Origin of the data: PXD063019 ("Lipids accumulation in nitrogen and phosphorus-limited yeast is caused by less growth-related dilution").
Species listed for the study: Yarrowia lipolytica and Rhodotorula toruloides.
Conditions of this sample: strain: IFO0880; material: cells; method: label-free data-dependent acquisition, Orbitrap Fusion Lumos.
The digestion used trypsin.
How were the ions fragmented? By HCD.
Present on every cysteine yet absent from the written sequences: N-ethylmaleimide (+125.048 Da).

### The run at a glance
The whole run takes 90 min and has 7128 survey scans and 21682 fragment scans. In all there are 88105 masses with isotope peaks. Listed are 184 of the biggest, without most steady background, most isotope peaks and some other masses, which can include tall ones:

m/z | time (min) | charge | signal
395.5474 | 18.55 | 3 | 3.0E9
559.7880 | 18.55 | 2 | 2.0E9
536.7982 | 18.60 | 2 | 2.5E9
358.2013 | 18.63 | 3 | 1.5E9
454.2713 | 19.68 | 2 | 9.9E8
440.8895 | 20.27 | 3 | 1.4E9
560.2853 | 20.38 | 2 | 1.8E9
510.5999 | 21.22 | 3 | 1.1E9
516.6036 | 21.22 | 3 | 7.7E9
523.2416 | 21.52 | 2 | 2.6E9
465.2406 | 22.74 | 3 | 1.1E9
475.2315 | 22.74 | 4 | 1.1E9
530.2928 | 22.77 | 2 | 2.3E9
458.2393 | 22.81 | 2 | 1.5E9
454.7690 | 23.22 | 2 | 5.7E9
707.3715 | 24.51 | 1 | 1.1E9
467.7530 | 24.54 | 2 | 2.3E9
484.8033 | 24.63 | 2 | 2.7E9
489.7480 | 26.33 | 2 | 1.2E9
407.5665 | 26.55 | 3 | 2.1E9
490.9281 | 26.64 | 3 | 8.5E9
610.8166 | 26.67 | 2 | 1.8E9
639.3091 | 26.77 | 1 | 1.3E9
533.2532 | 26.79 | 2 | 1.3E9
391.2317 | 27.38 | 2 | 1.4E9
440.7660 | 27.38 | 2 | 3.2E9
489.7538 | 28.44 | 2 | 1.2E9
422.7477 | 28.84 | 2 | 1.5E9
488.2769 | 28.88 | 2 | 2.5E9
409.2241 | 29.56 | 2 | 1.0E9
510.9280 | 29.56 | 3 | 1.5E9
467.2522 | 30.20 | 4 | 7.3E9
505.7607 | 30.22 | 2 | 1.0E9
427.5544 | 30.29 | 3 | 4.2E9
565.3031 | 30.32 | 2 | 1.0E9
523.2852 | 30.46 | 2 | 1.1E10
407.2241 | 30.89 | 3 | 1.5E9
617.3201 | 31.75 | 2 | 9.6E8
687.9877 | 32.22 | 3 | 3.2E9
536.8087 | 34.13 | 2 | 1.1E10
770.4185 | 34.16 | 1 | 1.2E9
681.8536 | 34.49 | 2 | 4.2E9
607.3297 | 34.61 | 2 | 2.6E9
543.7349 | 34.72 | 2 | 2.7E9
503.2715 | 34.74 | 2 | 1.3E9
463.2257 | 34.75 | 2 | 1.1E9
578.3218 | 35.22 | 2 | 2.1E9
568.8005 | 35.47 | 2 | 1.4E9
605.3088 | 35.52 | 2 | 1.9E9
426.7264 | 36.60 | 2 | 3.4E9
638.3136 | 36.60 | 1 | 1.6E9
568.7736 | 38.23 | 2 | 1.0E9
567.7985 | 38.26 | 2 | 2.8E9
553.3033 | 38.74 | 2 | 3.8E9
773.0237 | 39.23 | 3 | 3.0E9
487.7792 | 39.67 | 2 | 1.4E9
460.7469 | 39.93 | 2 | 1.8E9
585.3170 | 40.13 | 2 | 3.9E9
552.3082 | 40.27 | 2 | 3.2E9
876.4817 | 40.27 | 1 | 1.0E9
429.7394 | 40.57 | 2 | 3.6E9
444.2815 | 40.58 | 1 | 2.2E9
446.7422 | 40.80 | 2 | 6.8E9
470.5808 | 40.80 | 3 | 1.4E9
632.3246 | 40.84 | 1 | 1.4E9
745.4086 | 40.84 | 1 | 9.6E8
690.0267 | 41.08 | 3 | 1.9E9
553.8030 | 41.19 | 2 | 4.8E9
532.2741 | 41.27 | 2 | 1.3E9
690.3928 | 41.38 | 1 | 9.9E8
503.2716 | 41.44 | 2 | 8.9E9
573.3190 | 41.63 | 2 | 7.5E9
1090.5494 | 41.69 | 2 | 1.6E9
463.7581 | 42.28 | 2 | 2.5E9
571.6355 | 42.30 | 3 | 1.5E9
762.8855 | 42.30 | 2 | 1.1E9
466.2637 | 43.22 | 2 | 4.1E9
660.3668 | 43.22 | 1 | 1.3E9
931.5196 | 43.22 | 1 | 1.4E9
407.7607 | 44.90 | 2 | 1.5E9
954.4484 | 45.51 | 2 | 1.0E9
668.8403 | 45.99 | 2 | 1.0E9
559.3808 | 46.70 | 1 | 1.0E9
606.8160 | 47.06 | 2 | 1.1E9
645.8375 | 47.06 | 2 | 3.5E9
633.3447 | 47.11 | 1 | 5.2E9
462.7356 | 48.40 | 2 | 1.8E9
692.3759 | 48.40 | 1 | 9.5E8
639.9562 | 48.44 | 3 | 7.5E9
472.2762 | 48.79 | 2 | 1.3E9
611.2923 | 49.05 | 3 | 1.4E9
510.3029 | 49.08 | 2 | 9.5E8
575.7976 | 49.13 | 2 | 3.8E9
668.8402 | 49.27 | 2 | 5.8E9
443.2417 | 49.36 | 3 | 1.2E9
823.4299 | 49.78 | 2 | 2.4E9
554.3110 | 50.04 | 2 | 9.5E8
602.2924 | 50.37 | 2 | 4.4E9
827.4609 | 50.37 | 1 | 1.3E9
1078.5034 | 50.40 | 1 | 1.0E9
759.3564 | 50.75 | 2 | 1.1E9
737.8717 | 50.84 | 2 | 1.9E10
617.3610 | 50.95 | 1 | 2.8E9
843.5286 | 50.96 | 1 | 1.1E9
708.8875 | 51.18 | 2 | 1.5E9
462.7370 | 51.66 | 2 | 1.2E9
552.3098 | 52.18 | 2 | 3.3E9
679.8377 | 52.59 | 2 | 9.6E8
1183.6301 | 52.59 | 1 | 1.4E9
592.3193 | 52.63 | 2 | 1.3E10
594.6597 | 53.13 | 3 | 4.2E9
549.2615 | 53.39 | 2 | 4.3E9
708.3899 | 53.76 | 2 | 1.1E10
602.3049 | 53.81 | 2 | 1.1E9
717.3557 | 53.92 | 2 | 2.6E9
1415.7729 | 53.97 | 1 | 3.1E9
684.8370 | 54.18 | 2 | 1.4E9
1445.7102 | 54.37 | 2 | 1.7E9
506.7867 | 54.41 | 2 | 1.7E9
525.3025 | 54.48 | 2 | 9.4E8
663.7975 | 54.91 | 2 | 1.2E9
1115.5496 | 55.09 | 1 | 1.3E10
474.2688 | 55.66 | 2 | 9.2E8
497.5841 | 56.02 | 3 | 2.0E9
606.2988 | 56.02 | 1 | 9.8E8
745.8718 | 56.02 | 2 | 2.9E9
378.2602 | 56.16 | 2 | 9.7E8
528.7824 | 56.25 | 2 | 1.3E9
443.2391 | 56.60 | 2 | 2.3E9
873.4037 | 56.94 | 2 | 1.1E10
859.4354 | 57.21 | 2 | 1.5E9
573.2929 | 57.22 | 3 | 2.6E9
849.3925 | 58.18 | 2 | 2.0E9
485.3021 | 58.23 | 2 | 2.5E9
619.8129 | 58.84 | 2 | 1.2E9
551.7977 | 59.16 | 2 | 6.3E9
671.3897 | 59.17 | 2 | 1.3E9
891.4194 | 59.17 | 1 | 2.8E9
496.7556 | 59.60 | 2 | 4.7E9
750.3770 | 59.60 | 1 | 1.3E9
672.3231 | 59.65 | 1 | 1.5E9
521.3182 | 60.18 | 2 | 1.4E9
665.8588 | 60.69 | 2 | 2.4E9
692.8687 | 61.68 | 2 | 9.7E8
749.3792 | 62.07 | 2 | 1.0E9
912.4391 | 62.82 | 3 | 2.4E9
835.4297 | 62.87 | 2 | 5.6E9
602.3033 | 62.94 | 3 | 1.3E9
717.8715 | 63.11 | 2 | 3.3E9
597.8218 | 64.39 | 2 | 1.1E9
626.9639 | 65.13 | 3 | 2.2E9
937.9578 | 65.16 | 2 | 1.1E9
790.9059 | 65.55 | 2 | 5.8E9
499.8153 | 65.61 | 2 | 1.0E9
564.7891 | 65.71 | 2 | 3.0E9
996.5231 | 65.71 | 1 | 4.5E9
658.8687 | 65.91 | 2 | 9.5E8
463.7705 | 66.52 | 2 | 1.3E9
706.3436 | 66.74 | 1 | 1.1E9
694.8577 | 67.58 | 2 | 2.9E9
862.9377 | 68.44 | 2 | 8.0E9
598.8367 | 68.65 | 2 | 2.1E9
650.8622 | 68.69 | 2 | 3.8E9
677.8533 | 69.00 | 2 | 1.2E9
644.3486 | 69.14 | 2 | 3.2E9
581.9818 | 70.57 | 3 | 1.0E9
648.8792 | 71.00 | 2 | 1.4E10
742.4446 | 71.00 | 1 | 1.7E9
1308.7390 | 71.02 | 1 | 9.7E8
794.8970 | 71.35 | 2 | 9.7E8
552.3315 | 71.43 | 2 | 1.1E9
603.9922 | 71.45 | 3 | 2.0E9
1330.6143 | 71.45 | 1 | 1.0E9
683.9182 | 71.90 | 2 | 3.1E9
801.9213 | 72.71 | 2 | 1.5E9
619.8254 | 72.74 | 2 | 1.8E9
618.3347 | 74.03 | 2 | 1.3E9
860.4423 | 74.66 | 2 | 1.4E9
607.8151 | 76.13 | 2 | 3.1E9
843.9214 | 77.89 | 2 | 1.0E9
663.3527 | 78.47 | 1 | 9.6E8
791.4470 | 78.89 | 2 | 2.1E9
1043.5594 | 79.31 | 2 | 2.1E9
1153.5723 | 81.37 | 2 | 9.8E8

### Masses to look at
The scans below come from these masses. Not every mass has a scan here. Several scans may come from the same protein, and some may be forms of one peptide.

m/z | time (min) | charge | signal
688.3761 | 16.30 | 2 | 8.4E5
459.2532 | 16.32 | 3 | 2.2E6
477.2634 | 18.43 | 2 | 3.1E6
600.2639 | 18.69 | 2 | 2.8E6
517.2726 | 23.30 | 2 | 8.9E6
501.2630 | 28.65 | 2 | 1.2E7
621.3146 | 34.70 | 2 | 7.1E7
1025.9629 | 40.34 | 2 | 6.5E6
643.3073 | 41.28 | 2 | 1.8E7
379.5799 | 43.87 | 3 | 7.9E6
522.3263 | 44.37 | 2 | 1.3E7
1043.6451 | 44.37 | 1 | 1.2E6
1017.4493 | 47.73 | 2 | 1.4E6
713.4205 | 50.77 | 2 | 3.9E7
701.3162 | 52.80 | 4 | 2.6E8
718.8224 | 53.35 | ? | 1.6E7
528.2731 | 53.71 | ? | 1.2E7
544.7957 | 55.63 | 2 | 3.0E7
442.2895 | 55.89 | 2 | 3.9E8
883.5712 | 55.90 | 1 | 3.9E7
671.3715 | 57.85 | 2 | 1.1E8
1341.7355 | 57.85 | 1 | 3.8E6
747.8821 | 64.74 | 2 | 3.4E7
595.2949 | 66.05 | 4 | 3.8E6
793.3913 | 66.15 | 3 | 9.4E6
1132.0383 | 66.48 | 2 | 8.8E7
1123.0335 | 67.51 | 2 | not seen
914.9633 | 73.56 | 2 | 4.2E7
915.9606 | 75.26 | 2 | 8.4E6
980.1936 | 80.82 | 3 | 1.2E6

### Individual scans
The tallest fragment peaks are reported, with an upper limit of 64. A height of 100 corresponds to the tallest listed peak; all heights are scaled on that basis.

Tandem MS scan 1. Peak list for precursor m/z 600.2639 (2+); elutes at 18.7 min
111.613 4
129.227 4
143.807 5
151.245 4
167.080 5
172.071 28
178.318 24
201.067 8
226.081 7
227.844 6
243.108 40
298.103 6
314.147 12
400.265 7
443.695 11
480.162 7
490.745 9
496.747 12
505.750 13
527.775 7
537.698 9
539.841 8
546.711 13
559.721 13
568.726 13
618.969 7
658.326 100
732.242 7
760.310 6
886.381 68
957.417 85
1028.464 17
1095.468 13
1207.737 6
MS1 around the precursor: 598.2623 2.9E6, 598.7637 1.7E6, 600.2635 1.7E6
Matches: {"NGAACPNSNAR": 0.90}
What each peak is:
111.613 4 none
129.227 4 none
143.807 5 none
151.245 4 none
167.080 5 none
172.071 28 b2+
178.318 24 none
201.067 8 none
226.081 7 b3-NH3+
227.844 6 none
243.108 40 b3+
298.103 6 none
314.147 12 b4+
400.265 7 none
443.695 11 y7++
480.162 7 none
490.745 9 none
496.747 12 none
505.750 13 none
527.775 7 none
537.698 9 none
539.841 8 none
546.711 13 none
559.721 13 none
568.726 13 none
618.969 7 none
658.326 100 y6+
732.242 7 none
760.310 6 none
886.381 68 y7+
957.417 85 y8+
1028.464 17 y9+
1095.468 13 none
1207.737 6 none

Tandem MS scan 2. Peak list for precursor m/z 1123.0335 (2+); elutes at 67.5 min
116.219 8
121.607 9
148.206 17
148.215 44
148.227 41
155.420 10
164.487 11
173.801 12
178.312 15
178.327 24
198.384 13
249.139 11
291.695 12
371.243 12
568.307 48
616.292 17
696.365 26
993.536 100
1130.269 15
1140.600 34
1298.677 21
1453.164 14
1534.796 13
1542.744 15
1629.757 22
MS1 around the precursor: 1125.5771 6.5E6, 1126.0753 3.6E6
Matches: {"SSQVDVSDESAFPSLGAPVAN[-17.0265]GK": 0.35}
What each peak is:
116.219 8 none
121.607 9 none
148.206 17 none
148.215 44 none
148.227 41 none
155.420 10 none
164.487 11 none
173.801 12 none
178.312 15 none
178.327 24 none
198.384 13 none
249.139 11 none
291.695 12 none
371.243 12 none
568.307 48 y6+
616.292 17 b6+
696.365 26 y8+
993.536 100 y11+
1130.269 15 none
1140.600 34 y12+
1298.677 21 y14+
1453.164 14 none
1534.796 13 none
1542.744 15 y16+
1629.757 22 y17+

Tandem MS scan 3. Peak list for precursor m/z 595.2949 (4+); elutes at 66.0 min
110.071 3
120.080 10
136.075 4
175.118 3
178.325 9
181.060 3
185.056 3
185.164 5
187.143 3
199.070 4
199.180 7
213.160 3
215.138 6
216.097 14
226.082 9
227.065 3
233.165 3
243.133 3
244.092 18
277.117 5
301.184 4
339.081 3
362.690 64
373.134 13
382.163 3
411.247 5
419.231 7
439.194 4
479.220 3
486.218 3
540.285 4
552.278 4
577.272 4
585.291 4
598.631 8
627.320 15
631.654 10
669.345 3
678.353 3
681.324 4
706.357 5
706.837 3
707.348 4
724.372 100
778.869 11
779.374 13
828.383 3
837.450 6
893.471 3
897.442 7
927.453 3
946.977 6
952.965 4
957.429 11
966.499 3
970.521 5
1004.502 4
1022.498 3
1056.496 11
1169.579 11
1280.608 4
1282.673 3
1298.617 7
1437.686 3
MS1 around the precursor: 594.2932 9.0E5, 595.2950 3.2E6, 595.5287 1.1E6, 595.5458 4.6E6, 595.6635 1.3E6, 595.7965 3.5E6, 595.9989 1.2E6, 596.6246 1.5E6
Matches: {"NEEIVN[+0.9840]SHVIEFEIPSEHVR": 0.90}
What each peak is:
110.071 3 H immonium
120.080 10 F immonium
136.075 4 none
175.118 3 y1+
178.325 9 none
181.060 3 none
185.056 3 none
185.164 5 int. IV-CO
187.143 3 none
199.070 4 none
199.180 7 none
213.160 3 int. IV
215.138 6 int. EI-CO
216.097 14 a2+
226.082 9 b2-H2O+
227.065 3 b2-NH3+
233.165 3 none
243.133 3 int. EI
244.092 18 b2+
277.117 5 int. EF
301.184 4 none
339.081 3 none
362.690 64 y6++
373.134 13 b3+
382.163 3 none
411.247 5 y3+
419.231 7 y7++
439.194 4 int. VN[+0.9840]SH
479.220 3 none
486.218 3 b4+
540.285 4 y4+
552.278 4 none
577.272 4 none
585.291 4 b5+
598.631 8 y15+++
627.320 15 y5+
631.654 10 y16+++
669.345 3 y17+++
678.353 3 y11++
681.324 4 none
706.357 5 y6-H2O+
706.837 3 b12++
707.348 4 y6-NH3+
724.372 100 y6+
778.869 11 none
779.374 13 none
828.383 3 none
837.450 6 y7+
893.471 3 none
897.442 7 y15++
927.453 3 none
946.977 6 y16++
952.965 4 none
957.429 11 none
966.499 3 y8+
970.521 5 none
1004.502 4 none
1022.498 3 none
1056.496 11 none
1169.579 11 none
1280.608 4 none
1282.673 3 none
1298.617 7 none
1437.686 3 none

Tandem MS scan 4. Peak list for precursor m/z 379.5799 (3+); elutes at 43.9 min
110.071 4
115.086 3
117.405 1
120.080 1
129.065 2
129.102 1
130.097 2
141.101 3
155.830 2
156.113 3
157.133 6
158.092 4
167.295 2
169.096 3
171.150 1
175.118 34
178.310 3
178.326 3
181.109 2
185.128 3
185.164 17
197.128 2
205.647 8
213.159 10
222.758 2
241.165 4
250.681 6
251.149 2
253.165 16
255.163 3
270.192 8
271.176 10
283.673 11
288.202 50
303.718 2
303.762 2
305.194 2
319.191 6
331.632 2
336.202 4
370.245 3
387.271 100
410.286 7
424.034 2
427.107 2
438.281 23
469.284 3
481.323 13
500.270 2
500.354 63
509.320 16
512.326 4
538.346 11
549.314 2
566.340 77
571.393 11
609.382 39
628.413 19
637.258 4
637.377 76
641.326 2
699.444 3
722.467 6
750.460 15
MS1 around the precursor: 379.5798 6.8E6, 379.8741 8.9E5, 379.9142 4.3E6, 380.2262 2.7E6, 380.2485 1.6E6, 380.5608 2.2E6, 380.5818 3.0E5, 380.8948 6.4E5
Matches: {"RKSPPALVLR": 0.75}
What each peak is:
110.071 4 none
115.086 3 none
117.405 1 none
120.080 1 none
129.065 2 none
129.102 1 none
130.097 2 none
141.101 3 int. PA-CO
155.830 2 none
156.113 3 none
157.133 6 int. AL-CO
158.092 4 y1-NH3+
167.295 2 none
169.096 3 int. PA
171.150 1 none
175.118 34 y1+
178.310 3 none
178.326 3 none
181.109 2 none
185.128 3 int. AL
185.164 17 int. LV-CO
197.128 2 none
205.647 8 none
213.159 10 int. LV
222.758 2 none
241.165 4 none
250.681 6 y4++
251.149 2 none
253.165 16 none
255.163 3 none
270.192 8 y2-H2O+
271.176 10 y2-NH3+
283.673 11 b5++
288.202 50 y2+
303.718 2 none
303.762 2 none
305.194 2 none
319.191 6 b6++
331.632 2 none
336.202 4 none
370.245 3 y3-NH3+
387.271 100 y3+
410.286 7 none
424.034 2 none
427.107 2 none
438.281 23 none
469.284 3 b4+
481.323 13 none
500.270 2 none
500.354 63 y4+
509.320 16 none
512.326 4 none
538.346 11 a5+
549.314 2 b5-NH3+
566.340 77 b5+
571.393 11 y5+
609.382 39 a6+
628.413 19 none
637.258 4 none
637.377 76 b6+
641.326 2 none
699.444 3 none
722.467 6 a7+
750.460 15 b7+

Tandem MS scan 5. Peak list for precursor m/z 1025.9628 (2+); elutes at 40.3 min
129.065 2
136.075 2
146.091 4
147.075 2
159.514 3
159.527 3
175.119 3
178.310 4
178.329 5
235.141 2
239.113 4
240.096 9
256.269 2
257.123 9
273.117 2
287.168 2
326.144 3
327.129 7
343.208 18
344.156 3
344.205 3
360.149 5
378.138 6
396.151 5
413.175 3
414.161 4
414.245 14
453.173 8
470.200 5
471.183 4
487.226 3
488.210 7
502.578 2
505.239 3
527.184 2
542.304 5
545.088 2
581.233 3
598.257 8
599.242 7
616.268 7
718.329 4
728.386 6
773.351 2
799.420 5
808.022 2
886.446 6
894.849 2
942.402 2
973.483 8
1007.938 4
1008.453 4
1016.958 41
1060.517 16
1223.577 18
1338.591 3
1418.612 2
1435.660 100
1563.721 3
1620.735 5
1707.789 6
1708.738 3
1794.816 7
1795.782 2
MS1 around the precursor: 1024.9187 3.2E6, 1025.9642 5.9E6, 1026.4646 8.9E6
Matches: {"QQSSGQPDYSSSAWQAPAR": 0.99}
What each peak is:
129.065 2 none
136.075 2 Y immonium
146.091 4 none
147.075 2 none
159.514 3 none
159.527 3 none
175.119 3 y1+
178.310 4 none
178.329 5 none
235.141 2 none
239.113 4 b2-H2O+
240.096 9 b2-NH3+
256.269 2 none
257.123 9 b2+
273.117 2 int. SGQ
287.168 2 none
326.144 3 b3-H2O+
327.129 7 b3-NH3+
343.208 18 y3+
344.156 3 b3+
344.205 3 none
360.149 5 int. QSSG
378.138 6 none
396.151 5 none
413.175 3 b4-H2O+
414.161 4 b4-NH3+
414.245 14 y4+
453.173 8 none
470.200 5 b5-H2O+
471.183 4 b5-NH3+
487.226 3 none
488.210 7 b5+
502.578 2 none
505.239 3 none
527.184 2 none
542.304 5 y5+
545.088 2 none
581.233 3 none
598.257 8 b6-H2O+
599.242 7 b6-NH3+
616.268 7 b6+
718.329 4 y13++
728.386 6 y6+
773.351 2 y14-H2O++
799.420 5 y7+
808.022 2 none
886.446 6 y8+
894.849 2 none
942.402 2 none
973.483 8 y9+
1007.938 4 none
1008.453 4 none
1016.958 41 parent-H2O++
1060.517 16 y10+
1223.577 18 y11+
1338.591 3 y12+
1418.612 2 none
1435.660 100 y13+
1563.721 3 y14+
1620.735 5 y15+
1707.789 6 y16+
1708.738 3 none
1794.816 7 y17+
1795.782 2 none

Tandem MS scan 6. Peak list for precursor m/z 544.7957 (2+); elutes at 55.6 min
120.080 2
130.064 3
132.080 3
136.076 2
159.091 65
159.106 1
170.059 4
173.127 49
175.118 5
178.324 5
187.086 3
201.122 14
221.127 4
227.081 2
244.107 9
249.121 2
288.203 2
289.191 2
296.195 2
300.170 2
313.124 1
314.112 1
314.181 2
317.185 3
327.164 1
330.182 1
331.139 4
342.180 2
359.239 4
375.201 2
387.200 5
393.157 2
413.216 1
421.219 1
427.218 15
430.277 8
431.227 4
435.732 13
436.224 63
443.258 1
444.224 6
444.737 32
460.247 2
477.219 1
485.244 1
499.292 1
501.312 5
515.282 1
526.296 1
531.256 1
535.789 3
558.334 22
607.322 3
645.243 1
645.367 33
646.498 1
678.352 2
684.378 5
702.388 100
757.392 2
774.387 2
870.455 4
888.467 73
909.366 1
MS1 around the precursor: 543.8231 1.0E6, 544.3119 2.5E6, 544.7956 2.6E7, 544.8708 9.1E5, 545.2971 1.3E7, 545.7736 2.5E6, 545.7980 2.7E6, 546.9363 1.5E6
Matches: {"SLWGSGAAALR": 0.99}
What each peak is:
120.080 2 none
130.064 3 none
132.080 3 none
136.076 2 none
159.091 65 W immonium
159.106 1 none
170.059 4 none
173.127 49 a2+
175.118 5 y1+
178.324 5 none
187.086 3 none
201.122 14 b2+
221.127 4 none
227.081 2 none
244.107 9 int. WG
249.121 2 none
288.203 2 y2+
289.191 2 none
296.195 2 none
300.170 2 int. LW
313.124 1 none
314.112 1 none
314.181 2 y7-H2O++
317.185 3 none
327.164 1 none
330.182 1 none
331.139 4 int. WGS
342.180 2 none
359.239 4 y3+
375.201 2 none
387.200 5 b3+
393.157 2 none
413.216 1 none
421.219 1 none
427.218 15 none
430.277 8 y4+
431.227 4 none
435.732 13 y9-H2O++
436.224 63 y9-NH3++
443.258 1 none
444.224 6 b4+
444.737 32 y9++
460.247 2 none
477.219 1 none
485.244 1 none
499.292 1 none
501.312 5 y5+
515.282 1 none
526.296 1 none
531.256 1 b5+
535.789 3 parent-H2O++
558.334 22 y6+
607.322 3 none
645.243 1 none
645.367 33 y7+
646.498 1 none
678.352 2 none
684.378 5 y8-H2O+
702.388 100 y8+
757.392 2 none
774.387 2 none
870.455 4 y9-H2O+
888.467 73 y9+
909.366 1 none

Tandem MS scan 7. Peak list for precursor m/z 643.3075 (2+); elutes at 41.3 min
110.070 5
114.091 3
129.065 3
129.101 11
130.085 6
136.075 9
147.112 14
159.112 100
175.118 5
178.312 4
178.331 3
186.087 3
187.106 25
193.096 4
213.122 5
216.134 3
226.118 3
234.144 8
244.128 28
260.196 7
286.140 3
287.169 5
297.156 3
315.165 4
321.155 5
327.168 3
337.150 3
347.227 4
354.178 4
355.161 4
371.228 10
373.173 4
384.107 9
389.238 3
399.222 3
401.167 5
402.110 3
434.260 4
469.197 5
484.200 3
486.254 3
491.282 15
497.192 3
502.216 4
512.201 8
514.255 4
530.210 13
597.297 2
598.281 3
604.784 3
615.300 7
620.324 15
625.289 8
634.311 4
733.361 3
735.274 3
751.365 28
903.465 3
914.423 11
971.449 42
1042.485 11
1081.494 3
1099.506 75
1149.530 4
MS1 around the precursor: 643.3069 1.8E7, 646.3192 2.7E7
Matches: {"SVGAGYMEGSLSK": 0.99}
What each peak is:
110.070 5 none
114.091 3 none
129.065 3 int. GA
129.101 11 y1-H2O+
130.085 6 y1-NH3+
136.075 9 Y immonium
147.112 14 y1+
159.112 100 a2+
175.118 5 none
178.312 4 none
178.331 3 none
186.087 3 int. GAG
187.106 25 b2+
193.096 4 none
213.122 5 none
216.134 3 a3+
226.118 3 b3-H2O+
234.144 8 y2+
244.128 28 b3+
260.196 7 none
286.140 3 none
287.169 5 a4+
297.156 3 b4-H2O+
315.165 4 b4+
321.155 5 none
327.168 3 none
337.150 3 none
347.227 4 y3+
354.178 4 b5-H2O+
355.161 4 none
371.228 10 none
373.173 4 none
384.107 9 none
389.238 3 none
399.222 3 none
401.167 5 none
402.110 3 none
434.260 4 y4+
469.197 5 none
484.200 3 none
486.254 3 none
491.282 15 y5+
497.192 3 none
502.216 4 none
512.201 8 none
514.255 4 none
530.210 13 none
597.297 2 none
598.281 3 none
604.784 3 none
615.300 7 none
620.324 15 y6+
625.289 8 none
634.311 4 none
733.361 3 y7-H2O+
735.274 3 none
751.365 28 y7+
903.465 3 none
914.423 11 y8+
971.449 42 y9+
1042.485 11 y10+
1081.494 3 y11-H2O+
1099.506 75 y11+
1149.530 4 none

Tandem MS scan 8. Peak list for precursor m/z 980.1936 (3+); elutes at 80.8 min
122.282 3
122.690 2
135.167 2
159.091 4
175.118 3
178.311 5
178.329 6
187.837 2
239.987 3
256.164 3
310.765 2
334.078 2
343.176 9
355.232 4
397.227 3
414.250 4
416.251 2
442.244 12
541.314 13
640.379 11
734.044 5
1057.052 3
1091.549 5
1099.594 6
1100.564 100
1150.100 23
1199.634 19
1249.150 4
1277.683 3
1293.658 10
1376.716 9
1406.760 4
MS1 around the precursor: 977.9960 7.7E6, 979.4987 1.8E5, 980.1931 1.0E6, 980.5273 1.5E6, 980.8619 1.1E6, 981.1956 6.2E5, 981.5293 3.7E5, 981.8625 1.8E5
Matches: {"VVWGVVVPSANH[+15.9949]ATVIGHGAQALQDLQR": 0.35}
What each peak is:
122.282 3 none
122.690 2 none
135.167 2 none
159.091 4 W immonium
175.118 3 y1+
178.311 5 none
178.329 6 none
187.837 2 none
239.987 3 none
256.164 3 int. GVV
310.765 2 none
334.078 2 none
343.176 9 int. VWG
355.232 4 int. GVVV
397.227 3 none
414.250 4 a4+
416.251 2 none
442.244 12 b4+
541.314 13 b5+
640.379 11 b6+
734.044 5 none
1057.052 3 none
1091.549 5 y21-H2O++
1099.594 6 y10+
1100.564 100 y21++
1150.100 23 y22++
1199.634 19 y23++
1249.150 4 y24++
1277.683 3 y25++
1293.658 10 y12+
1376.716 9 none
1406.760 4 y13+

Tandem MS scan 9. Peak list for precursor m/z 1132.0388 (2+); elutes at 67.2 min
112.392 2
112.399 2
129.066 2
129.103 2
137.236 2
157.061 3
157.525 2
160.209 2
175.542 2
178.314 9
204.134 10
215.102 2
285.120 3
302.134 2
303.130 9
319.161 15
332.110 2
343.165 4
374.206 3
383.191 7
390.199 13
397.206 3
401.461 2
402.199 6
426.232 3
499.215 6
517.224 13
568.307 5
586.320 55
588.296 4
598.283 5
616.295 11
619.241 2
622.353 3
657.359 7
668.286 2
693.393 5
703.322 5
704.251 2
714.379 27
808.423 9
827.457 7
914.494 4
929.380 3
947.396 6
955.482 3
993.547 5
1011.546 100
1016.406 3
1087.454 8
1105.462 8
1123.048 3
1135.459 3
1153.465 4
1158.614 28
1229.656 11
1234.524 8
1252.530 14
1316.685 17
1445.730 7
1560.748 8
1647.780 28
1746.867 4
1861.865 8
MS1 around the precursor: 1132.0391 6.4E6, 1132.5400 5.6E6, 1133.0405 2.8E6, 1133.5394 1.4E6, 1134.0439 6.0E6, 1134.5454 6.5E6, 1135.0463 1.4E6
Matches: {"SSQVDVSDESAFPSLGAPVAN[+0.9840]GK": 0.99}
What each peak is:
112.392 2 none
112.399 2 none
129.066 2 int. GA
129.103 2 y1-H2O+
137.236 2 none
157.061 3 b2-H2O+
157.525 2 none
160.209 2 none
175.542 2 none
178.314 9 none
204.134 10 y2+
215.102 2 int. VD
285.120 3 b3-H2O+
302.134 2 y3-NH3+
303.130 9 b3+
319.161 15 y3+
332.110 2 int. SDE
343.165 4 none
374.206 3 a4+
383.191 7 int. PVAN[+0.9840]
390.199 13 y4+
397.206 3 none
401.461 2 none
402.199 6 b4+
426.232 3 int. PSLGA
499.215 6 b5-H2O+
517.224 13 b5+
568.307 5 none
586.320 55 y6+
588.296 4 a6+
598.283 5 b6-H2O+
616.295 11 b6+
619.241 2 none
622.353 3 none
657.359 7 y7+
668.286 2 none
693.393 5 none
703.322 5 b7+
704.251 2 none
714.379 27 y8+
808.423 9 none
827.457 7 y9+
914.494 4 y10+
929.380 3 b9-H2O+
947.396 6 b9+
955.482 3 none
993.547 5 y11-H2O+
1011.546 100 y11+
1016.406 3 b10-H2O+
1087.454 8 b11-H2O+
1105.462 8 b11+
1123.048 3 parent-H2O++
1135.459 3 none
1153.465 4 none
1158.614 28 y12+
1229.656 11 y13+
1234.524 8 b12-H2O+
1252.530 14 b12+
1316.685 17 y14+
1445.730 7 y15+
1560.748 8 y16+
1647.780 28 y17+
1746.867 4 y18+
1861.865 8 y19+

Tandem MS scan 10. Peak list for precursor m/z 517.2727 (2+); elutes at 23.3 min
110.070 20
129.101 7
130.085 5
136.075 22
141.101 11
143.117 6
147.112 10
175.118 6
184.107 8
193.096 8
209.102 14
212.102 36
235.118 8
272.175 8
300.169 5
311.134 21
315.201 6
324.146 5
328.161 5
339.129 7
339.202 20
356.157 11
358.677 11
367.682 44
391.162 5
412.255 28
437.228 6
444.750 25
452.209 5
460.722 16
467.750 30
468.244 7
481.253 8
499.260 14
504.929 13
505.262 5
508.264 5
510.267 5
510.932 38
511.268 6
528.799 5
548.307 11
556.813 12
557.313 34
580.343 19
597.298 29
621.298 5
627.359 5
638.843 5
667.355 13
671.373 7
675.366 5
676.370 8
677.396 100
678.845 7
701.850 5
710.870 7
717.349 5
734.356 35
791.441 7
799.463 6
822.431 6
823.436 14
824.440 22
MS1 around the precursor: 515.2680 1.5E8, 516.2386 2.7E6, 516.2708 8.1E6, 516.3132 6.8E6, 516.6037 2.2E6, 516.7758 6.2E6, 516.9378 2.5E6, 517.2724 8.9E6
Matches: {"SGPNPPAPPAK isolated at M+1": 0.90}
What each peak is:
110.070 20 none
129.101 7 y1-H2O+
130.085 5 y1-NH3+
136.075 22 none
141.101 11 none
143.117 6 none
147.112 10 y1+
175.118 6 none
184.107 8 none
193.096 8 none
209.102 14 none
212.102 36 none
235.118 8 none
272.175 8 none
300.169 5 none
311.134 21 none
315.201 6 y3+
324.146 5 none
328.161 5 a4+
339.129 7 b4-NH3+
339.202 20 y7++
356.157 11 b4+
358.677 11 none
367.682 44 none
391.162 5 none
412.255 28 y4+
437.228 6 none
444.750 25 y9++
452.209 5 none
460.722 16 none
467.750 30 none
468.244 7 none
481.253 8 none
499.260 14 none
504.929 13 none
505.262 5 none
508.264 5 parent-NH3++
510.267 5 none
510.932 38 none
511.268 6 none
528.799 5 none
548.307 11 none
556.813 12 none
557.313 34 none
580.343 19 y6+
597.298 29 none
621.298 5 b7+
627.359 5 none
638.843 5 none
667.355 13 none
671.373 7 none
675.366 5 none
676.370 8 none
677.396 100 y7+
678.845 7 none
701.850 5 none
710.870 7 none
717.349 5 none
734.356 35 none
791.441 7 y8+
799.463 6 none
822.431 6 none
823.436 14 none
824.440 22 none

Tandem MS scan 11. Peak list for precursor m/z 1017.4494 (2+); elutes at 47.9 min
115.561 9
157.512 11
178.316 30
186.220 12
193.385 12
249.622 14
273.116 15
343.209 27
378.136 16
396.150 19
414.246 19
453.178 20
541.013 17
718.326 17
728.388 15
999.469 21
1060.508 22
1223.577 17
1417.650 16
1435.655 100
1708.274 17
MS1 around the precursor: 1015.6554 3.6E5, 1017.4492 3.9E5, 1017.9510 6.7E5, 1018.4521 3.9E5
Relative to scan 5, this peptide measures about 17.03 Da lighter. Shared peaks include scan 5's y3+, y4+, y6+, y10+, y11+, y13+ and y13++.
Matches: {"[-17.0265]-QQSSGQPDYSSSAWQAPAR": 0.90}
What each peak is:
115.561 9 none
157.512 11 none
178.316 30 none
186.220 12 none
193.385 12 none
249.622 14 none
273.116 15 int. SGQ
343.209 27 y3+
378.136 16 none
396.150 19 b4-H2O+
414.246 19 y4+
453.178 20 b5-H2O+
541.013 17 none
718.326 17 y13++
728.388 15 y6+
999.469 21 none
1060.508 22 y10+
1223.577 17 y11+
1417.650 16 y13-H2O+
1435.655 100 y13+
1708.274 17 none

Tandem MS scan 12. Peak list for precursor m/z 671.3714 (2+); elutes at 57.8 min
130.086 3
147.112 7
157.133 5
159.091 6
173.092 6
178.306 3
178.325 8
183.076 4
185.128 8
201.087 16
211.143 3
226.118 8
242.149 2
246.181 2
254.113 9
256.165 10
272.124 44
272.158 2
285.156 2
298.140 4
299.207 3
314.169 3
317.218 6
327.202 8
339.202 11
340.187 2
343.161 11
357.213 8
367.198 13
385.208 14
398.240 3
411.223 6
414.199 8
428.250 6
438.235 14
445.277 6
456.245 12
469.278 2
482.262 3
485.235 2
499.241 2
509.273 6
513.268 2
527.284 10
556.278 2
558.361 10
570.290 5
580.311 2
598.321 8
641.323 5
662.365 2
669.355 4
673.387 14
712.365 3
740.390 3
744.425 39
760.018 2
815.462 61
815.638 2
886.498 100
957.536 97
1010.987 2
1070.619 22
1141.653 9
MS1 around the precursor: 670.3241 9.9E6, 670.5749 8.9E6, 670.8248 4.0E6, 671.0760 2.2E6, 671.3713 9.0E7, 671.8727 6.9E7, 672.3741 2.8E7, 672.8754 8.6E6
Matches: {"EAALAAAADLQAVK": 0.99}
What each peak is:
130.086 3 y1-NH3+
147.112 7 y1+
157.133 5 int. AL-CO
159.091 6 none
173.092 6 a2+
178.306 3 none
178.325 8 none
183.076 4 b2-H2O+
185.128 8 int. AL
201.087 16 b2+
211.143 3 none
226.118 8 none
242.149 2 int. LQ
246.181 2 y2+
254.113 9 b3-H2O+
256.165 10 int. AAL
272.124 44 b3+
272.158 2 none
285.156 2 int. AAAA
298.140 4 none
299.207 3 y3-H2O+
314.169 3 none
317.218 6 y3+
327.202 8 int. AALA
339.202 11 none
340.187 2 none
343.161 11 none
357.213 8 a4+
367.198 13 b4-H2O+
385.208 14 b4+
398.240 3 none
411.223 6 none
414.199 8 none
428.250 6 y4-NH3+
438.235 14 b5-H2O+
445.277 6 y4+
456.245 12 b5+
469.278 2 none
482.262 3 none
485.235 2 none
499.241 2 none
509.273 6 b6-H2O+
513.268 2 none
527.284 10 b6+
556.278 2 none
558.361 10 y5+
570.290 5 none
580.311 2 b7-H2O+
598.321 8 b7+
641.323 5 none
662.365 2 parent-H2O++
669.355 4 b8+
673.387 14 y6+
712.365 3 none
740.390 3 none
744.425 39 y7+
760.018 2 none
815.462 61 y8+
815.638 2 none
886.498 100 y9+
957.536 97 y10+
1010.987 2 none
1070.619 22 y11+
1141.653 9 y12+

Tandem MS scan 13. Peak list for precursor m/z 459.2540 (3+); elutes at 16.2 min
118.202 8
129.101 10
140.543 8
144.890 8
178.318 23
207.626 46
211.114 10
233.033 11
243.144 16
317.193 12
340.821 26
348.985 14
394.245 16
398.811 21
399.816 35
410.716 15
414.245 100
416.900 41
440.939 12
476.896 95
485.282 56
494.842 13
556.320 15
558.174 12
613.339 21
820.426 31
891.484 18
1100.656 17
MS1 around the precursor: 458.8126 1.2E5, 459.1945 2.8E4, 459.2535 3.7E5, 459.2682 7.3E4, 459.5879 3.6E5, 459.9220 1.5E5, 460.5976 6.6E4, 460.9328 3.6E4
Matches: {"KPPAPASNGAAPAAR": 0.90}
What each peak is:
118.202 8 none
129.101 10 none
140.543 8 none
144.890 8 none
178.318 23 none
207.626 46 y4++
211.114 10 none
233.033 11 none
243.144 16 y5++
317.193 12 y3+
340.821 26 none
348.985 14 none
394.245 16 b4+
398.811 21 none
399.816 35 none
410.716 15 b9++
414.245 100 y4+
416.900 41 none
440.939 12 none
476.896 95 none
485.282 56 y5+
494.842 13 none
556.320 15 y6+
558.174 12 none
613.339 21 y7+
820.426 31 b9+
891.484 18 none
1100.656 17 none

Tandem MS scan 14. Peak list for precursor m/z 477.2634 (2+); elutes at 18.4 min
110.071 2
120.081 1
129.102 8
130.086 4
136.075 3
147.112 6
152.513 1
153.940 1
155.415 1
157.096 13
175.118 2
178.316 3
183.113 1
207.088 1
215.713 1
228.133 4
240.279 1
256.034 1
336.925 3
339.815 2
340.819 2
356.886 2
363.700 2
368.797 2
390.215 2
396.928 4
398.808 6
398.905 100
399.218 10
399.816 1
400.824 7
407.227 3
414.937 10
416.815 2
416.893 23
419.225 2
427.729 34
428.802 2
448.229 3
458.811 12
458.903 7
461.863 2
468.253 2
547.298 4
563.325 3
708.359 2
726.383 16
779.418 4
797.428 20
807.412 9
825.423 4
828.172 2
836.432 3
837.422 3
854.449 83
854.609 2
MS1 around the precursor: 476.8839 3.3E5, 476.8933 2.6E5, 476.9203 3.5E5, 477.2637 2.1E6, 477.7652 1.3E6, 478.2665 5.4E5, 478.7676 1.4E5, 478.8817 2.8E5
Matches: {"VGAYRPYK": 0.99}
What each peak is:
110.071 2 none
120.081 1 none
129.102 8 a2+
130.086 4 y1-NH3+
136.075 3 Y immonium
147.112 6 y1+
152.513 1 none
153.940 1 none
155.415 1 none
157.096 13 b2+
175.118 2 none
178.316 3 none
183.113 1 none
207.088 1 none
215.713 1 none
228.133 4 b3+
240.279 1 none
256.034 1 none
336.925 3 none
339.815 2 none
340.819 2 none
356.886 2 none
363.700 2 y5++
368.797 2 none
390.215 2 none
396.928 4 none
398.808 6 none
398.905 100 none
399.218 10 y6++
399.816 1 none
400.824 7 none
407.227 3 y3+
414.937 10 none
416.815 2 none
416.893 23 none
419.225 2 none
427.729 34 y7++
428.802 2 none
448.229 3 int. GAYR
458.811 12 none
458.903 7 none
461.863 2 none
468.253 2 parent-H2O++
547.298 4 b5+
563.325 3 y4+
708.359 2 none
726.383 16 y5+
779.418 4 a7+
797.428 20 y6+
807.412 9 b7+
825.423 4 none
828.172 2 none
836.432 3 none
837.422 3 y7-NH3+
854.449 83 y7+
854.609 2 none

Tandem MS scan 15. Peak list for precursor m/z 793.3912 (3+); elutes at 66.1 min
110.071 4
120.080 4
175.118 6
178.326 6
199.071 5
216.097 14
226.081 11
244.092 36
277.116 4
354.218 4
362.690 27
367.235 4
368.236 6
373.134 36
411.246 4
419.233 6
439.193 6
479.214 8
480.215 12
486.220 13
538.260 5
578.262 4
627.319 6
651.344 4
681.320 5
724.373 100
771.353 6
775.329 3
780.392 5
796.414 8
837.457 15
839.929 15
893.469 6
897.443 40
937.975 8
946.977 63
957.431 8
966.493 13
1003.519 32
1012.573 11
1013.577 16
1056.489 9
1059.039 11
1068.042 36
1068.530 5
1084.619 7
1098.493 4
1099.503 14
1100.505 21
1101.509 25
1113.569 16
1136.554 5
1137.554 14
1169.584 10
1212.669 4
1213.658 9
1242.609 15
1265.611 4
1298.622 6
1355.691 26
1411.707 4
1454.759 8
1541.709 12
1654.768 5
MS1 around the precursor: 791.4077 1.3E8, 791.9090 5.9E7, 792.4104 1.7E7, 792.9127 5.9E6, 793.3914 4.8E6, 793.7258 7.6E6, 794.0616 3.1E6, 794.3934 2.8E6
Same neutral mass as scan 3, in a different charge state and at about the same time. The peaks in common include that scan's y5+, y6+, y6++, y7+, y7++, y8+, y15++ and y16++.
Matches: {"NEEIVN[+0.9840]SHVIEFEIPSEHVR": 0.99}
What each peak is:
110.071 4 H immonium
120.080 4 F immonium
175.118 6 y1+
178.326 6 none
199.071 5 none
216.097 14 a2+
226.081 11 b2-H2O+
244.092 36 b2+
277.116 4 int. EF
354.218 4 none
362.690 27 y6++
367.235 4 none
368.236 6 none
373.134 36 b3+
411.246 4 y3+
419.233 6 y7++
439.193 6 int. VN[+0.9840]SH
479.214 8 none
480.215 12 none
486.220 13 b4+
538.260 5 none
578.262 4 none
627.319 6 y5+
651.344 4 none
681.320 5 none
724.373 100 y6+
771.353 6 b13++
775.329 3 none
780.392 5 none
796.414 8 y13++
837.457 15 y7+
839.929 15 y14++
893.469 6 none
897.443 40 y15++
937.975 8 y16-H2O++
946.977 63 y16++
957.431 8 none
966.493 13 y8+
1003.519 32 y17++
1012.573 11 none
1013.577 16 none
1056.489 9 none
1059.039 11 y18-H2O++
1068.042 36 y18++
1068.530 5 none
1084.619 7 none
1098.493 4 none
1099.503 14 none
1100.505 21 none
1101.509 25 none
1113.569 16 y9+
1136.554 5 b10+
1137.554 14 none
1169.584 10 none
1212.669 4 none
1213.658 9 none
1242.609 15 y10+
1265.611 4 none
1298.622 6 none
1355.691 26 y11+
1411.707 4 none
1454.759 8 y12+
1541.709 12 b13+
1654.768 5 none

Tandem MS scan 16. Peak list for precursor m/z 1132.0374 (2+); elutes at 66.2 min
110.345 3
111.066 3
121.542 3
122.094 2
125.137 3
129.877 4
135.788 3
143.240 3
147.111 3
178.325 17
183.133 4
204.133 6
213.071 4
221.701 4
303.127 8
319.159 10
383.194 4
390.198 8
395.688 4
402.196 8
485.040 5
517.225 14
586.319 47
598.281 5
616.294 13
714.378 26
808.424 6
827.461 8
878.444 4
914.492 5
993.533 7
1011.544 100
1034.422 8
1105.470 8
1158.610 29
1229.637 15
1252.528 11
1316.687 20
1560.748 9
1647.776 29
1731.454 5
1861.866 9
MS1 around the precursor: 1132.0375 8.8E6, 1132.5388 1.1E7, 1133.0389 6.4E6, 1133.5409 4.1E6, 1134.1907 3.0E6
Same precursor as scan 9. Recurring here: that scan's y10+, y11+, y12+, y13+, y14+, y16+, y17+ and y19+.
Matches: {"SSQVDVSDESAFPSLGAPVAN[+0.9840]GK": 0.99}
What each peak is:
110.345 3 none
111.066 3 none
121.542 3 none
122.094 2 none
125.137 3 none
129.877 4 none
135.788 3 none
143.240 3 none
147.111 3 y1+
178.325 17 none
183.133 4 none
204.133 6 y2+
213.071 4 none
221.701 4 none
303.127 8 b3+
319.159 10 y3+
383.194 4 none
390.198 8 y4+
395.688 4 none
402.196 8 b4+
485.040 5 none
517.225 14 b5+
586.319 47 y6+
598.281 5 b6-H2O+
616.294 13 b6+
714.378 26 y8+
808.424 6 none
827.461 8 y9+
878.444 4 none
914.492 5 y10+
993.533 7 y11-H2O+
1011.544 100 y11+
1034.422 8 b10+
1105.470 8 b11+
1158.610 29 y12+
1229.637 15 y13+
1252.528 11 b12+
1316.687 20 y14+
1560.748 9 y16+
1647.776 29 y17+
1731.454 5 none
1861.866 9 y19+

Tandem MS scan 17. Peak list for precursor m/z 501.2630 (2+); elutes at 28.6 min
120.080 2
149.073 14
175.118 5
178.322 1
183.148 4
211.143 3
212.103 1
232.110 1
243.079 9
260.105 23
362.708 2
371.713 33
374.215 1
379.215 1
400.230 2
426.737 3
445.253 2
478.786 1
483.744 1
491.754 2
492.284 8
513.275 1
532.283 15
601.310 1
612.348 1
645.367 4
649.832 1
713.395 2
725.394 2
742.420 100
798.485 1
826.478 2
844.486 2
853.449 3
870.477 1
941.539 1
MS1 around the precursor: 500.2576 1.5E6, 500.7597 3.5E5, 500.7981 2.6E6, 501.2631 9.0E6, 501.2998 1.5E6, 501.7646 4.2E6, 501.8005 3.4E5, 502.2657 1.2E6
Matches: {"MQPLSAAQR": 0.99}
What each peak is:
120.080 2 none
149.073 14 none
175.118 5 y1+
178.322 1 none
183.148 4 int. PL-CO
211.143 3 int. PL
212.103 1 none
232.110 1 a2+
243.079 9 b2-NH3+
260.105 23 b2+
362.708 2 y7-H2O++
371.713 33 y7++
374.215 1 y3+
379.215 1 none
400.230 2 none
426.737 3 y8-H2O++
445.253 2 y4+
478.786 1 none
483.744 1 none
491.754 2 none
492.284 8 none
513.275 1 none
532.283 15 y5+
601.310 1 none
612.348 1 none
645.367 4 y6+
649.832 1 none
713.395 2 none
725.394 2 y7-NH3+
742.420 100 y7+
798.485 1 none
826.478 2 none
844.486 2 none
853.449 3 y8-NH3+
870.477 1 y8+
941.539 1 none

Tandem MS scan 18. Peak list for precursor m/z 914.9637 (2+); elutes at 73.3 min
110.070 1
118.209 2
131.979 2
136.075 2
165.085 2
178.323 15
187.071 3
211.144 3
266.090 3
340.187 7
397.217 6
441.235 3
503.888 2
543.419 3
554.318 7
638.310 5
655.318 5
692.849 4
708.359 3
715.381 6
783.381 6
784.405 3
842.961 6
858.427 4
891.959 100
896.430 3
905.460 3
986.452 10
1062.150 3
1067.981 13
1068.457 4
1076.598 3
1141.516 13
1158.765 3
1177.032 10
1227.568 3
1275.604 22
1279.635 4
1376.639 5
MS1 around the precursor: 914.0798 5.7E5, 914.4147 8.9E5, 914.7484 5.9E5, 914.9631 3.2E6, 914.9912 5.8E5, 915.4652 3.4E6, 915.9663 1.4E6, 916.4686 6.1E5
Matches: {"LPELTPPEEDDVVTFK": 0.90}
What each peak is:
110.070 1 none
118.209 2 none
131.979 2 none
136.075 2 none
165.085 2 none
178.323 15 none
187.071 3 none
211.144 3 b2+
266.090 3 none
340.187 7 b3+
397.217 6 none
441.235 3 none
503.888 2 none
543.419 3 none
554.318 7 b5+
638.310 5 y11++
655.318 5 none
692.849 4 none
708.359 3 none
715.381 6 none
783.381 6 none
784.405 3 none
842.961 6 none
858.427 4 y15++
891.959 100 none
896.430 3 none
905.460 3 none
986.452 10 none
1062.150 3 none
1067.981 13 none
1068.457 4 none
1076.598 3 none
1141.516 13 none
1158.765 3 none
1177.032 10 none
1227.568 3 none
1275.604 22 y11+
1279.635 4 none
1376.639 5 y12+

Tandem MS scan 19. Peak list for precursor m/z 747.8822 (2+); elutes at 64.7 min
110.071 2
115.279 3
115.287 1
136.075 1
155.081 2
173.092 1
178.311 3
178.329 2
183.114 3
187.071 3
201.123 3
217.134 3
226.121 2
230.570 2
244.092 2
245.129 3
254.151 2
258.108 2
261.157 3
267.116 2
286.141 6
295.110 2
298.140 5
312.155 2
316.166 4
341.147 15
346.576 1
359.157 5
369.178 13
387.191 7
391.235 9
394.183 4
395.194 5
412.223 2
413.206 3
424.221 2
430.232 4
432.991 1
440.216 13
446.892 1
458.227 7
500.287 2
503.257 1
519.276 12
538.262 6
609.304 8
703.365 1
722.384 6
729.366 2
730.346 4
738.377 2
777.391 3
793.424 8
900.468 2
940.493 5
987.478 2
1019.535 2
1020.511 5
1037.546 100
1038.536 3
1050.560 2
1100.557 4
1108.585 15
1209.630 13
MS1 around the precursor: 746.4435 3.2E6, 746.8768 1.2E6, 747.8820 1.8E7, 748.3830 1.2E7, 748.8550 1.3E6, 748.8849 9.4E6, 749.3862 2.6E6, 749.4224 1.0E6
Matches: {"ADVTAPFALANYNK": 0.99}
What each peak is:
110.071 2 none
115.279 3 none
115.287 1 none
136.075 1 Y immonium
155.081 2 int. TA-H2O
173.092 1 int. TA
178.311 3 none
178.329 2 none
183.114 3 int. VT-H2O
187.071 3 b2+
201.123 3 int. VT
217.134 3 int. PF-CO
226.121 2 none
230.570 2 none
244.092 2 none
245.129 3 int. PF
254.151 2 none
258.108 2 none
261.157 3 y2+
267.116 2 none
286.141 6 b3+
295.110 2 none
298.140 5 none
312.155 2 none
316.166 4 int. APF
341.147 15 none
346.576 1 none
359.157 5 none
369.178 13 b4-H2O+
387.191 7 b4+
391.235 9 none
394.183 4 none
395.194 5 none
412.223 2 none
413.206 3 none
424.221 2 y3+
430.232 4 a5+
432.991 1 none
440.216 13 b5-H2O+
446.892 1 none
458.227 7 b5+
500.287 2 int. PFALA
503.257 1 none
519.276 12 y9++
538.262 6 y4+
609.304 8 y5+
703.365 1 y13-H2O++
722.384 6 y6+
729.366 2 none
730.346 4 none
738.377 2 none
777.391 3 none
793.424 8 y7+
900.468 2 none
940.493 5 y8+
987.478 2 none
1019.535 2 none
1020.511 5 y9-NH3+
1037.546 100 y9+
1038.536 3 none
1050.560 2 none
1100.557 4 none
1108.585 15 y10+
1209.630 13 y11+

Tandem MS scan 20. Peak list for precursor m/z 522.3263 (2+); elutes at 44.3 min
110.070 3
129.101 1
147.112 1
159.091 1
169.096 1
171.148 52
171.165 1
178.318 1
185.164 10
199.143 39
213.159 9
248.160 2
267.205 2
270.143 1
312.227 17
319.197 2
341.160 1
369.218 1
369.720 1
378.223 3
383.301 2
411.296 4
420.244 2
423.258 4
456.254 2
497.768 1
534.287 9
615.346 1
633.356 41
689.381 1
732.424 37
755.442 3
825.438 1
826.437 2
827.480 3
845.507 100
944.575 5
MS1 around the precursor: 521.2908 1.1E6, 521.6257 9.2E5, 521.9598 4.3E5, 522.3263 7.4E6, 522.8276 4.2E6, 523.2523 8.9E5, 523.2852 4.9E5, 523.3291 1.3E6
Matches: {"VVLVVNTATK": 0.99}
What each peak is:
110.070 3 none
129.101 1 y1-H2O+
147.112 1 y1+
159.091 1 none
169.096 1 none
171.148 52 a2+
171.165 1 none
178.318 1 none
185.164 10 int. VL-CO
199.143 39 b2+
213.159 9 int. VL
248.160 2 y2+
267.205 2 none
270.143 1 none
312.227 17 b3+
319.197 2 y3+
341.160 1 none
369.218 1 none
369.720 1 none
378.223 3 none
383.301 2 a4+
411.296 4 b4+
420.244 2 y4+
423.258 4 y8++
456.254 2 none
497.768 1 none
534.287 9 y5+
615.346 1 y6-H2O+
633.356 41 y6+
689.381 1 none
732.424 37 y7+
755.442 3 none
825.438 1 none
826.437 2 none
827.480 3 none
845.507 100 y8+
944.575 5 y9+

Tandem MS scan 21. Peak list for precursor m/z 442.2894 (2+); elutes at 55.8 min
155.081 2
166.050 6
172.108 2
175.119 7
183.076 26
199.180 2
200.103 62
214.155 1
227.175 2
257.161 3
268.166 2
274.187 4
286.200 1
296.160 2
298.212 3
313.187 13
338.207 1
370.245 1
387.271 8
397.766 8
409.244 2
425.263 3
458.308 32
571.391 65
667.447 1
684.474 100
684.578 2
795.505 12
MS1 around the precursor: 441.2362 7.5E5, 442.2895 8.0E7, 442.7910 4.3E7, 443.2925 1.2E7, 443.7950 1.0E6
Matches: {"AQILAIVR": 0.99}
What each peak is:
155.081 2 none
166.050 6 none
172.108 2 a2+
175.119 7 y1+
183.076 26 b2-NH3+
199.180 2 int. IL-CO
200.103 62 b2+
214.155 1 none
227.175 2 int. IL
257.161 3 y2-NH3+
268.166 2 none
274.187 4 y2+
286.200 1 y5++
296.160 2 b3-NH3+
298.212 3 int. ILA
313.187 13 b3+
338.207 1 none
370.245 1 y3-NH3+
387.271 8 y3+
397.766 8 none
409.244 2 b4-NH3+
425.263 3 none
458.308 32 y4+
571.391 65 y5+
667.447 1 y6-NH3+
684.474 100 y6+
684.578 2 none
795.505 12 y7-NH3+

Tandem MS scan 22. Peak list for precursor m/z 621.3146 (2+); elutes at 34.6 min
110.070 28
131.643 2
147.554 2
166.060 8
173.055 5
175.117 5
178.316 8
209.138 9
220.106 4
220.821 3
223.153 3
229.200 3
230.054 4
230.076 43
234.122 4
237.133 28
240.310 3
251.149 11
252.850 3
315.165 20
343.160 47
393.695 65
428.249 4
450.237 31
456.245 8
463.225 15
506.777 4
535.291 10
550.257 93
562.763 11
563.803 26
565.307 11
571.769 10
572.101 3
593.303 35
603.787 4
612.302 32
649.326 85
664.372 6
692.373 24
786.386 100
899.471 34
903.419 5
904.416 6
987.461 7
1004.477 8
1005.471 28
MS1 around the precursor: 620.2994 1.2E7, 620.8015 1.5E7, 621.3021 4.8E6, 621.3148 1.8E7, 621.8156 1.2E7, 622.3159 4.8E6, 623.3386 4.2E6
Matches: {"DGGLLHVSGSGSR": 0.99}
What each peak is:
110.070 28 H immonium
131.643 2 none
147.554 2 none
166.060 8 none
173.055 5 b2+
175.117 5 y1+
178.316 8 none
209.138 9 int. HV-CO
220.106 4 none
220.821 3 none
223.153 3 int. LH-CO
229.200 3 none
230.054 4 none
230.076 43 b3+
234.122 4 none
237.133 28 int. HV
240.310 3 none
251.149 11 int. LH
252.850 3 none
315.165 20 a4+
343.160 47 b4+
393.695 65 y8++
428.249 4 a5+
450.237 31 y9++
456.245 8 b5+
463.225 15 y5+
506.777 4 y10++
535.291 10 y11++
550.257 93 y6+
562.763 11 none
563.803 26 y12++
565.307 11 a6+
571.769 10 none
572.101 3 none
593.303 35 b6+
603.787 4 none
612.302 32 parent-H2O++
649.326 85 y7+
664.372 6 a7+
692.373 24 b7+
786.386 100 y8+
899.471 34 y9+
903.419 5 none
904.416 6 none
987.461 7 none
1004.477 8 none
1005.471 28 none

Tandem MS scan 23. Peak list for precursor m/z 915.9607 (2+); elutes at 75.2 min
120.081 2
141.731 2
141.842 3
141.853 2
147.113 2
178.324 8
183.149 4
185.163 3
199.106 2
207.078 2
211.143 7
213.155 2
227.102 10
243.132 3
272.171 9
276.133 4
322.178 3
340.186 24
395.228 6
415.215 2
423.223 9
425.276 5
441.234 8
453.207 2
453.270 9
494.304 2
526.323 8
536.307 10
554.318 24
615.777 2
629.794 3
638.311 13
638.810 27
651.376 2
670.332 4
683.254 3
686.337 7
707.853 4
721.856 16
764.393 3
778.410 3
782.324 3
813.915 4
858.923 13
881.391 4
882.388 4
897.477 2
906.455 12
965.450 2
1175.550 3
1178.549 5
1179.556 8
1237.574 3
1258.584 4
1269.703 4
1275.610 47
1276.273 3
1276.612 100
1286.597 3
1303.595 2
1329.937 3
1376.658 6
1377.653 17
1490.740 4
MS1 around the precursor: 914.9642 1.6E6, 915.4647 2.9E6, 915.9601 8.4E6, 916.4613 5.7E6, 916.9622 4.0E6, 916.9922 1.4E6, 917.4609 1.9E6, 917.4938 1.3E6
Matches: {"LPELTPPEEDDVVTFK isolated at M+2": 0.90}
What each peak is:
120.081 2 F immonium
141.731 2 none
141.842 3 none
141.853 2 none
147.113 2 y1+
178.324 8 none
183.149 4 a2+
185.163 3 none
199.106 2 none
207.078 2 none
211.143 7 b2+
213.155 2 none
227.102 10 none
243.132 3 none
272.171 9 none
276.133 4 none
322.178 3 b3-H2O+
340.186 24 b3+
395.228 6 y3+
415.215 2 int. DVVT
423.223 9 none
425.276 5 a4+
441.234 8 int. PELT
453.207 2 none
453.270 9 b4+
494.304 2 none
526.323 8 a5+
536.307 10 b5-H2O+
554.318 24 b5+
615.777 2 none
629.794 3 y11-NH3++
638.311 13 y11++
638.810 27 y11++ isotope
651.376 2 b6+
670.332 4 none
683.254 3 int. PPEEDD
686.337 7 none
707.853 4 none
721.856 16 none
764.393 3 none
778.410 3 none
782.324 3 none
813.915 4 none
858.923 13 none
881.391 4 none
882.388 4 none
897.477 2 none
906.455 12 parent-NH3++
965.450 2 none
1175.550 3 none
1178.549 5 y10+
1179.556 8 y10+ isotope
1237.574 3 none
1258.584 4 y11-NH3+
1269.703 4 none
1275.610 47 y11+
1276.273 3 none
1276.612 100 y11+ isotope
1286.597 3 none
1303.595 2 none
1329.937 3 none
1376.658 6 y12+
1377.653 17 y12+ isotope
1490.740 4 none

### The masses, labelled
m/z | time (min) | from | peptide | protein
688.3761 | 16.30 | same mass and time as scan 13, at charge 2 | KPPAPASNGAAPAAR | K Homology domain-containing protein (A0A2T0ADL2)
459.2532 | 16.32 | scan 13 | KPPAPASNGAAPAAR | K Homology domain-containing protein (A0A2T0ADL2)
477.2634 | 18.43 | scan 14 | VGAYRPYK | RHTO0S06e11606g1_1 (A0A061AXG5)
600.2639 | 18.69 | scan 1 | NGAACPNSNAR | RHTO0S03e02982g1_1 (A0A061AKI0)
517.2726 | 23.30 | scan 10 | SGPNPPAPPAK isolated at M+1 | RHTO0S03e02982g1_1 (A0A061AKI0)
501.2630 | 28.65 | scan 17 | MQPLSAAQR | K Homology domain-containing protein (A0A2T0ADL2)
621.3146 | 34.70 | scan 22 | DGGLLHVSGSGSR | Chromatin-remodeling ATPase INO80 (A0A0K3CEC2)
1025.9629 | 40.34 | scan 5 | QQSSGQPDYSSSAWQAPAR | RHTO0S03e02982g1_1 (A0A061AKI0)
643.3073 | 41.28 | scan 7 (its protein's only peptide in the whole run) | SVGAGYMEGSLSK | Putative chloride channel protein k (A0A0K3CL26) (rests on one peptide)
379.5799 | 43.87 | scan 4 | RKSPPALVLR (uncertain) | -
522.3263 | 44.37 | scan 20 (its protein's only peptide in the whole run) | VVLVVNTATK | Trehalase (A0A0K3C663) (rests on one peptide)
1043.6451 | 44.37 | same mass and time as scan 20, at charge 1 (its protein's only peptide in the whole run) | VVLVVNTATK | Trehalase (A0A0K3C663) (rests on one peptide)
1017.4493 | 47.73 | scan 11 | [-17.0265]-QQSSGQPDYSSSAWQAPAR | RHTO0S03e02982g1_1 (A0A061AKI0)
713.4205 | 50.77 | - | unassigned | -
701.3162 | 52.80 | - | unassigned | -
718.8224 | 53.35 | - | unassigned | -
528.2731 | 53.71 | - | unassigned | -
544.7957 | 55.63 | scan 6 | SLWGSGAAALR | K Homology domain-containing protein (A0A2T0ADL2)
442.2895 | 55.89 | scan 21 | AQILAIVR | K Homology domain-containing protein (A0A2T0ADL2)
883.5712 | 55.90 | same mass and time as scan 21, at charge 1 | AQILAIVR | K Homology domain-containing protein (A0A2T0ADL2)
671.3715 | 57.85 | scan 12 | EAALAAAADLQAVK | K Homology domain-containing protein (A0A2T0ADL2)
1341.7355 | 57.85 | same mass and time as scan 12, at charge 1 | EAALAAAADLQAVK | K Homology domain-containing protein (A0A2T0ADL2)
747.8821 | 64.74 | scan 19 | ADVTAPFALANYNK | Chromatin-remodeling ATPase INO80 (A0A0K3CEC2)
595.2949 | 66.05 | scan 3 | NEEIVN[+0.9840]SHVIEFEIPSEHVR | K Homology domain-containing protein (A0A2T0ADL2)
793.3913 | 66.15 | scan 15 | NEEIVN[+0.9840]SHVIEFEIPSEHVR | K Homology domain-containing protein (A0A2T0ADL2)
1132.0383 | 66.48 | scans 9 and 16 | SSQVDVSDESAFPSLGAPVAN[+0.9840]GK | K Homology domain-containing protein (A0A2T0ADL2)
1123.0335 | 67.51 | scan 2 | SSQVDVSDESAFPSLGAPVAN[-17.0265]GK (only a guess) | K Homology domain-containing protein (A0A2T0ADL2), if the peptide is right
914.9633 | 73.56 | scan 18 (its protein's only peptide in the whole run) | LPELTPPEEDDVVTFK | Regulation oftranslational elongation-related protein (A0A511KNF5) (rests on one peptide)
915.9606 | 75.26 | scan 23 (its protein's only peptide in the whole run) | LPELTPPEEDDVVTFK isolated at M+2 | Regulation oftranslational elongation-related protein (A0A511KNF5) (rests on one peptide)
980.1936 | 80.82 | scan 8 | VVWGVVVPSANH[+15.9949]ATVIGHGAQALQDLQR (only a guess) | K Homology domain-containing protein (A0A2T0ADL2), if the peptide is right

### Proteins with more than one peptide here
- Scans 1, 5, 10 and 11: 3 peptides of RHTO0S03e02982g1_1 (RHTO0S_03e02982g, A0A061AKI0). These scans cover residues 111-121 and 267-296 of its 342 residues.
- Scans 3, 6, 9, 12, 13, 15, 16, 17 and 21: 7 peptides of K Homology domain-containing protein (AAT19DRAFT_13109, A0A2T0ADL2). These scans cover residues 1-9, 66-88, 94-104, 308-315, 731-750, 1126-1139 and 1201-1215 of its 1363 residues. Scans 2 and 8 may belong here too.
- Scans 19 and 22: 2 peptides of Chromatin-remodeling ATPase INO80 (FGENESH: predicted gene_5.318, A0A0K3CEC2). These scans cover residues 981-994 and 1026-1038 of its 1591 residues.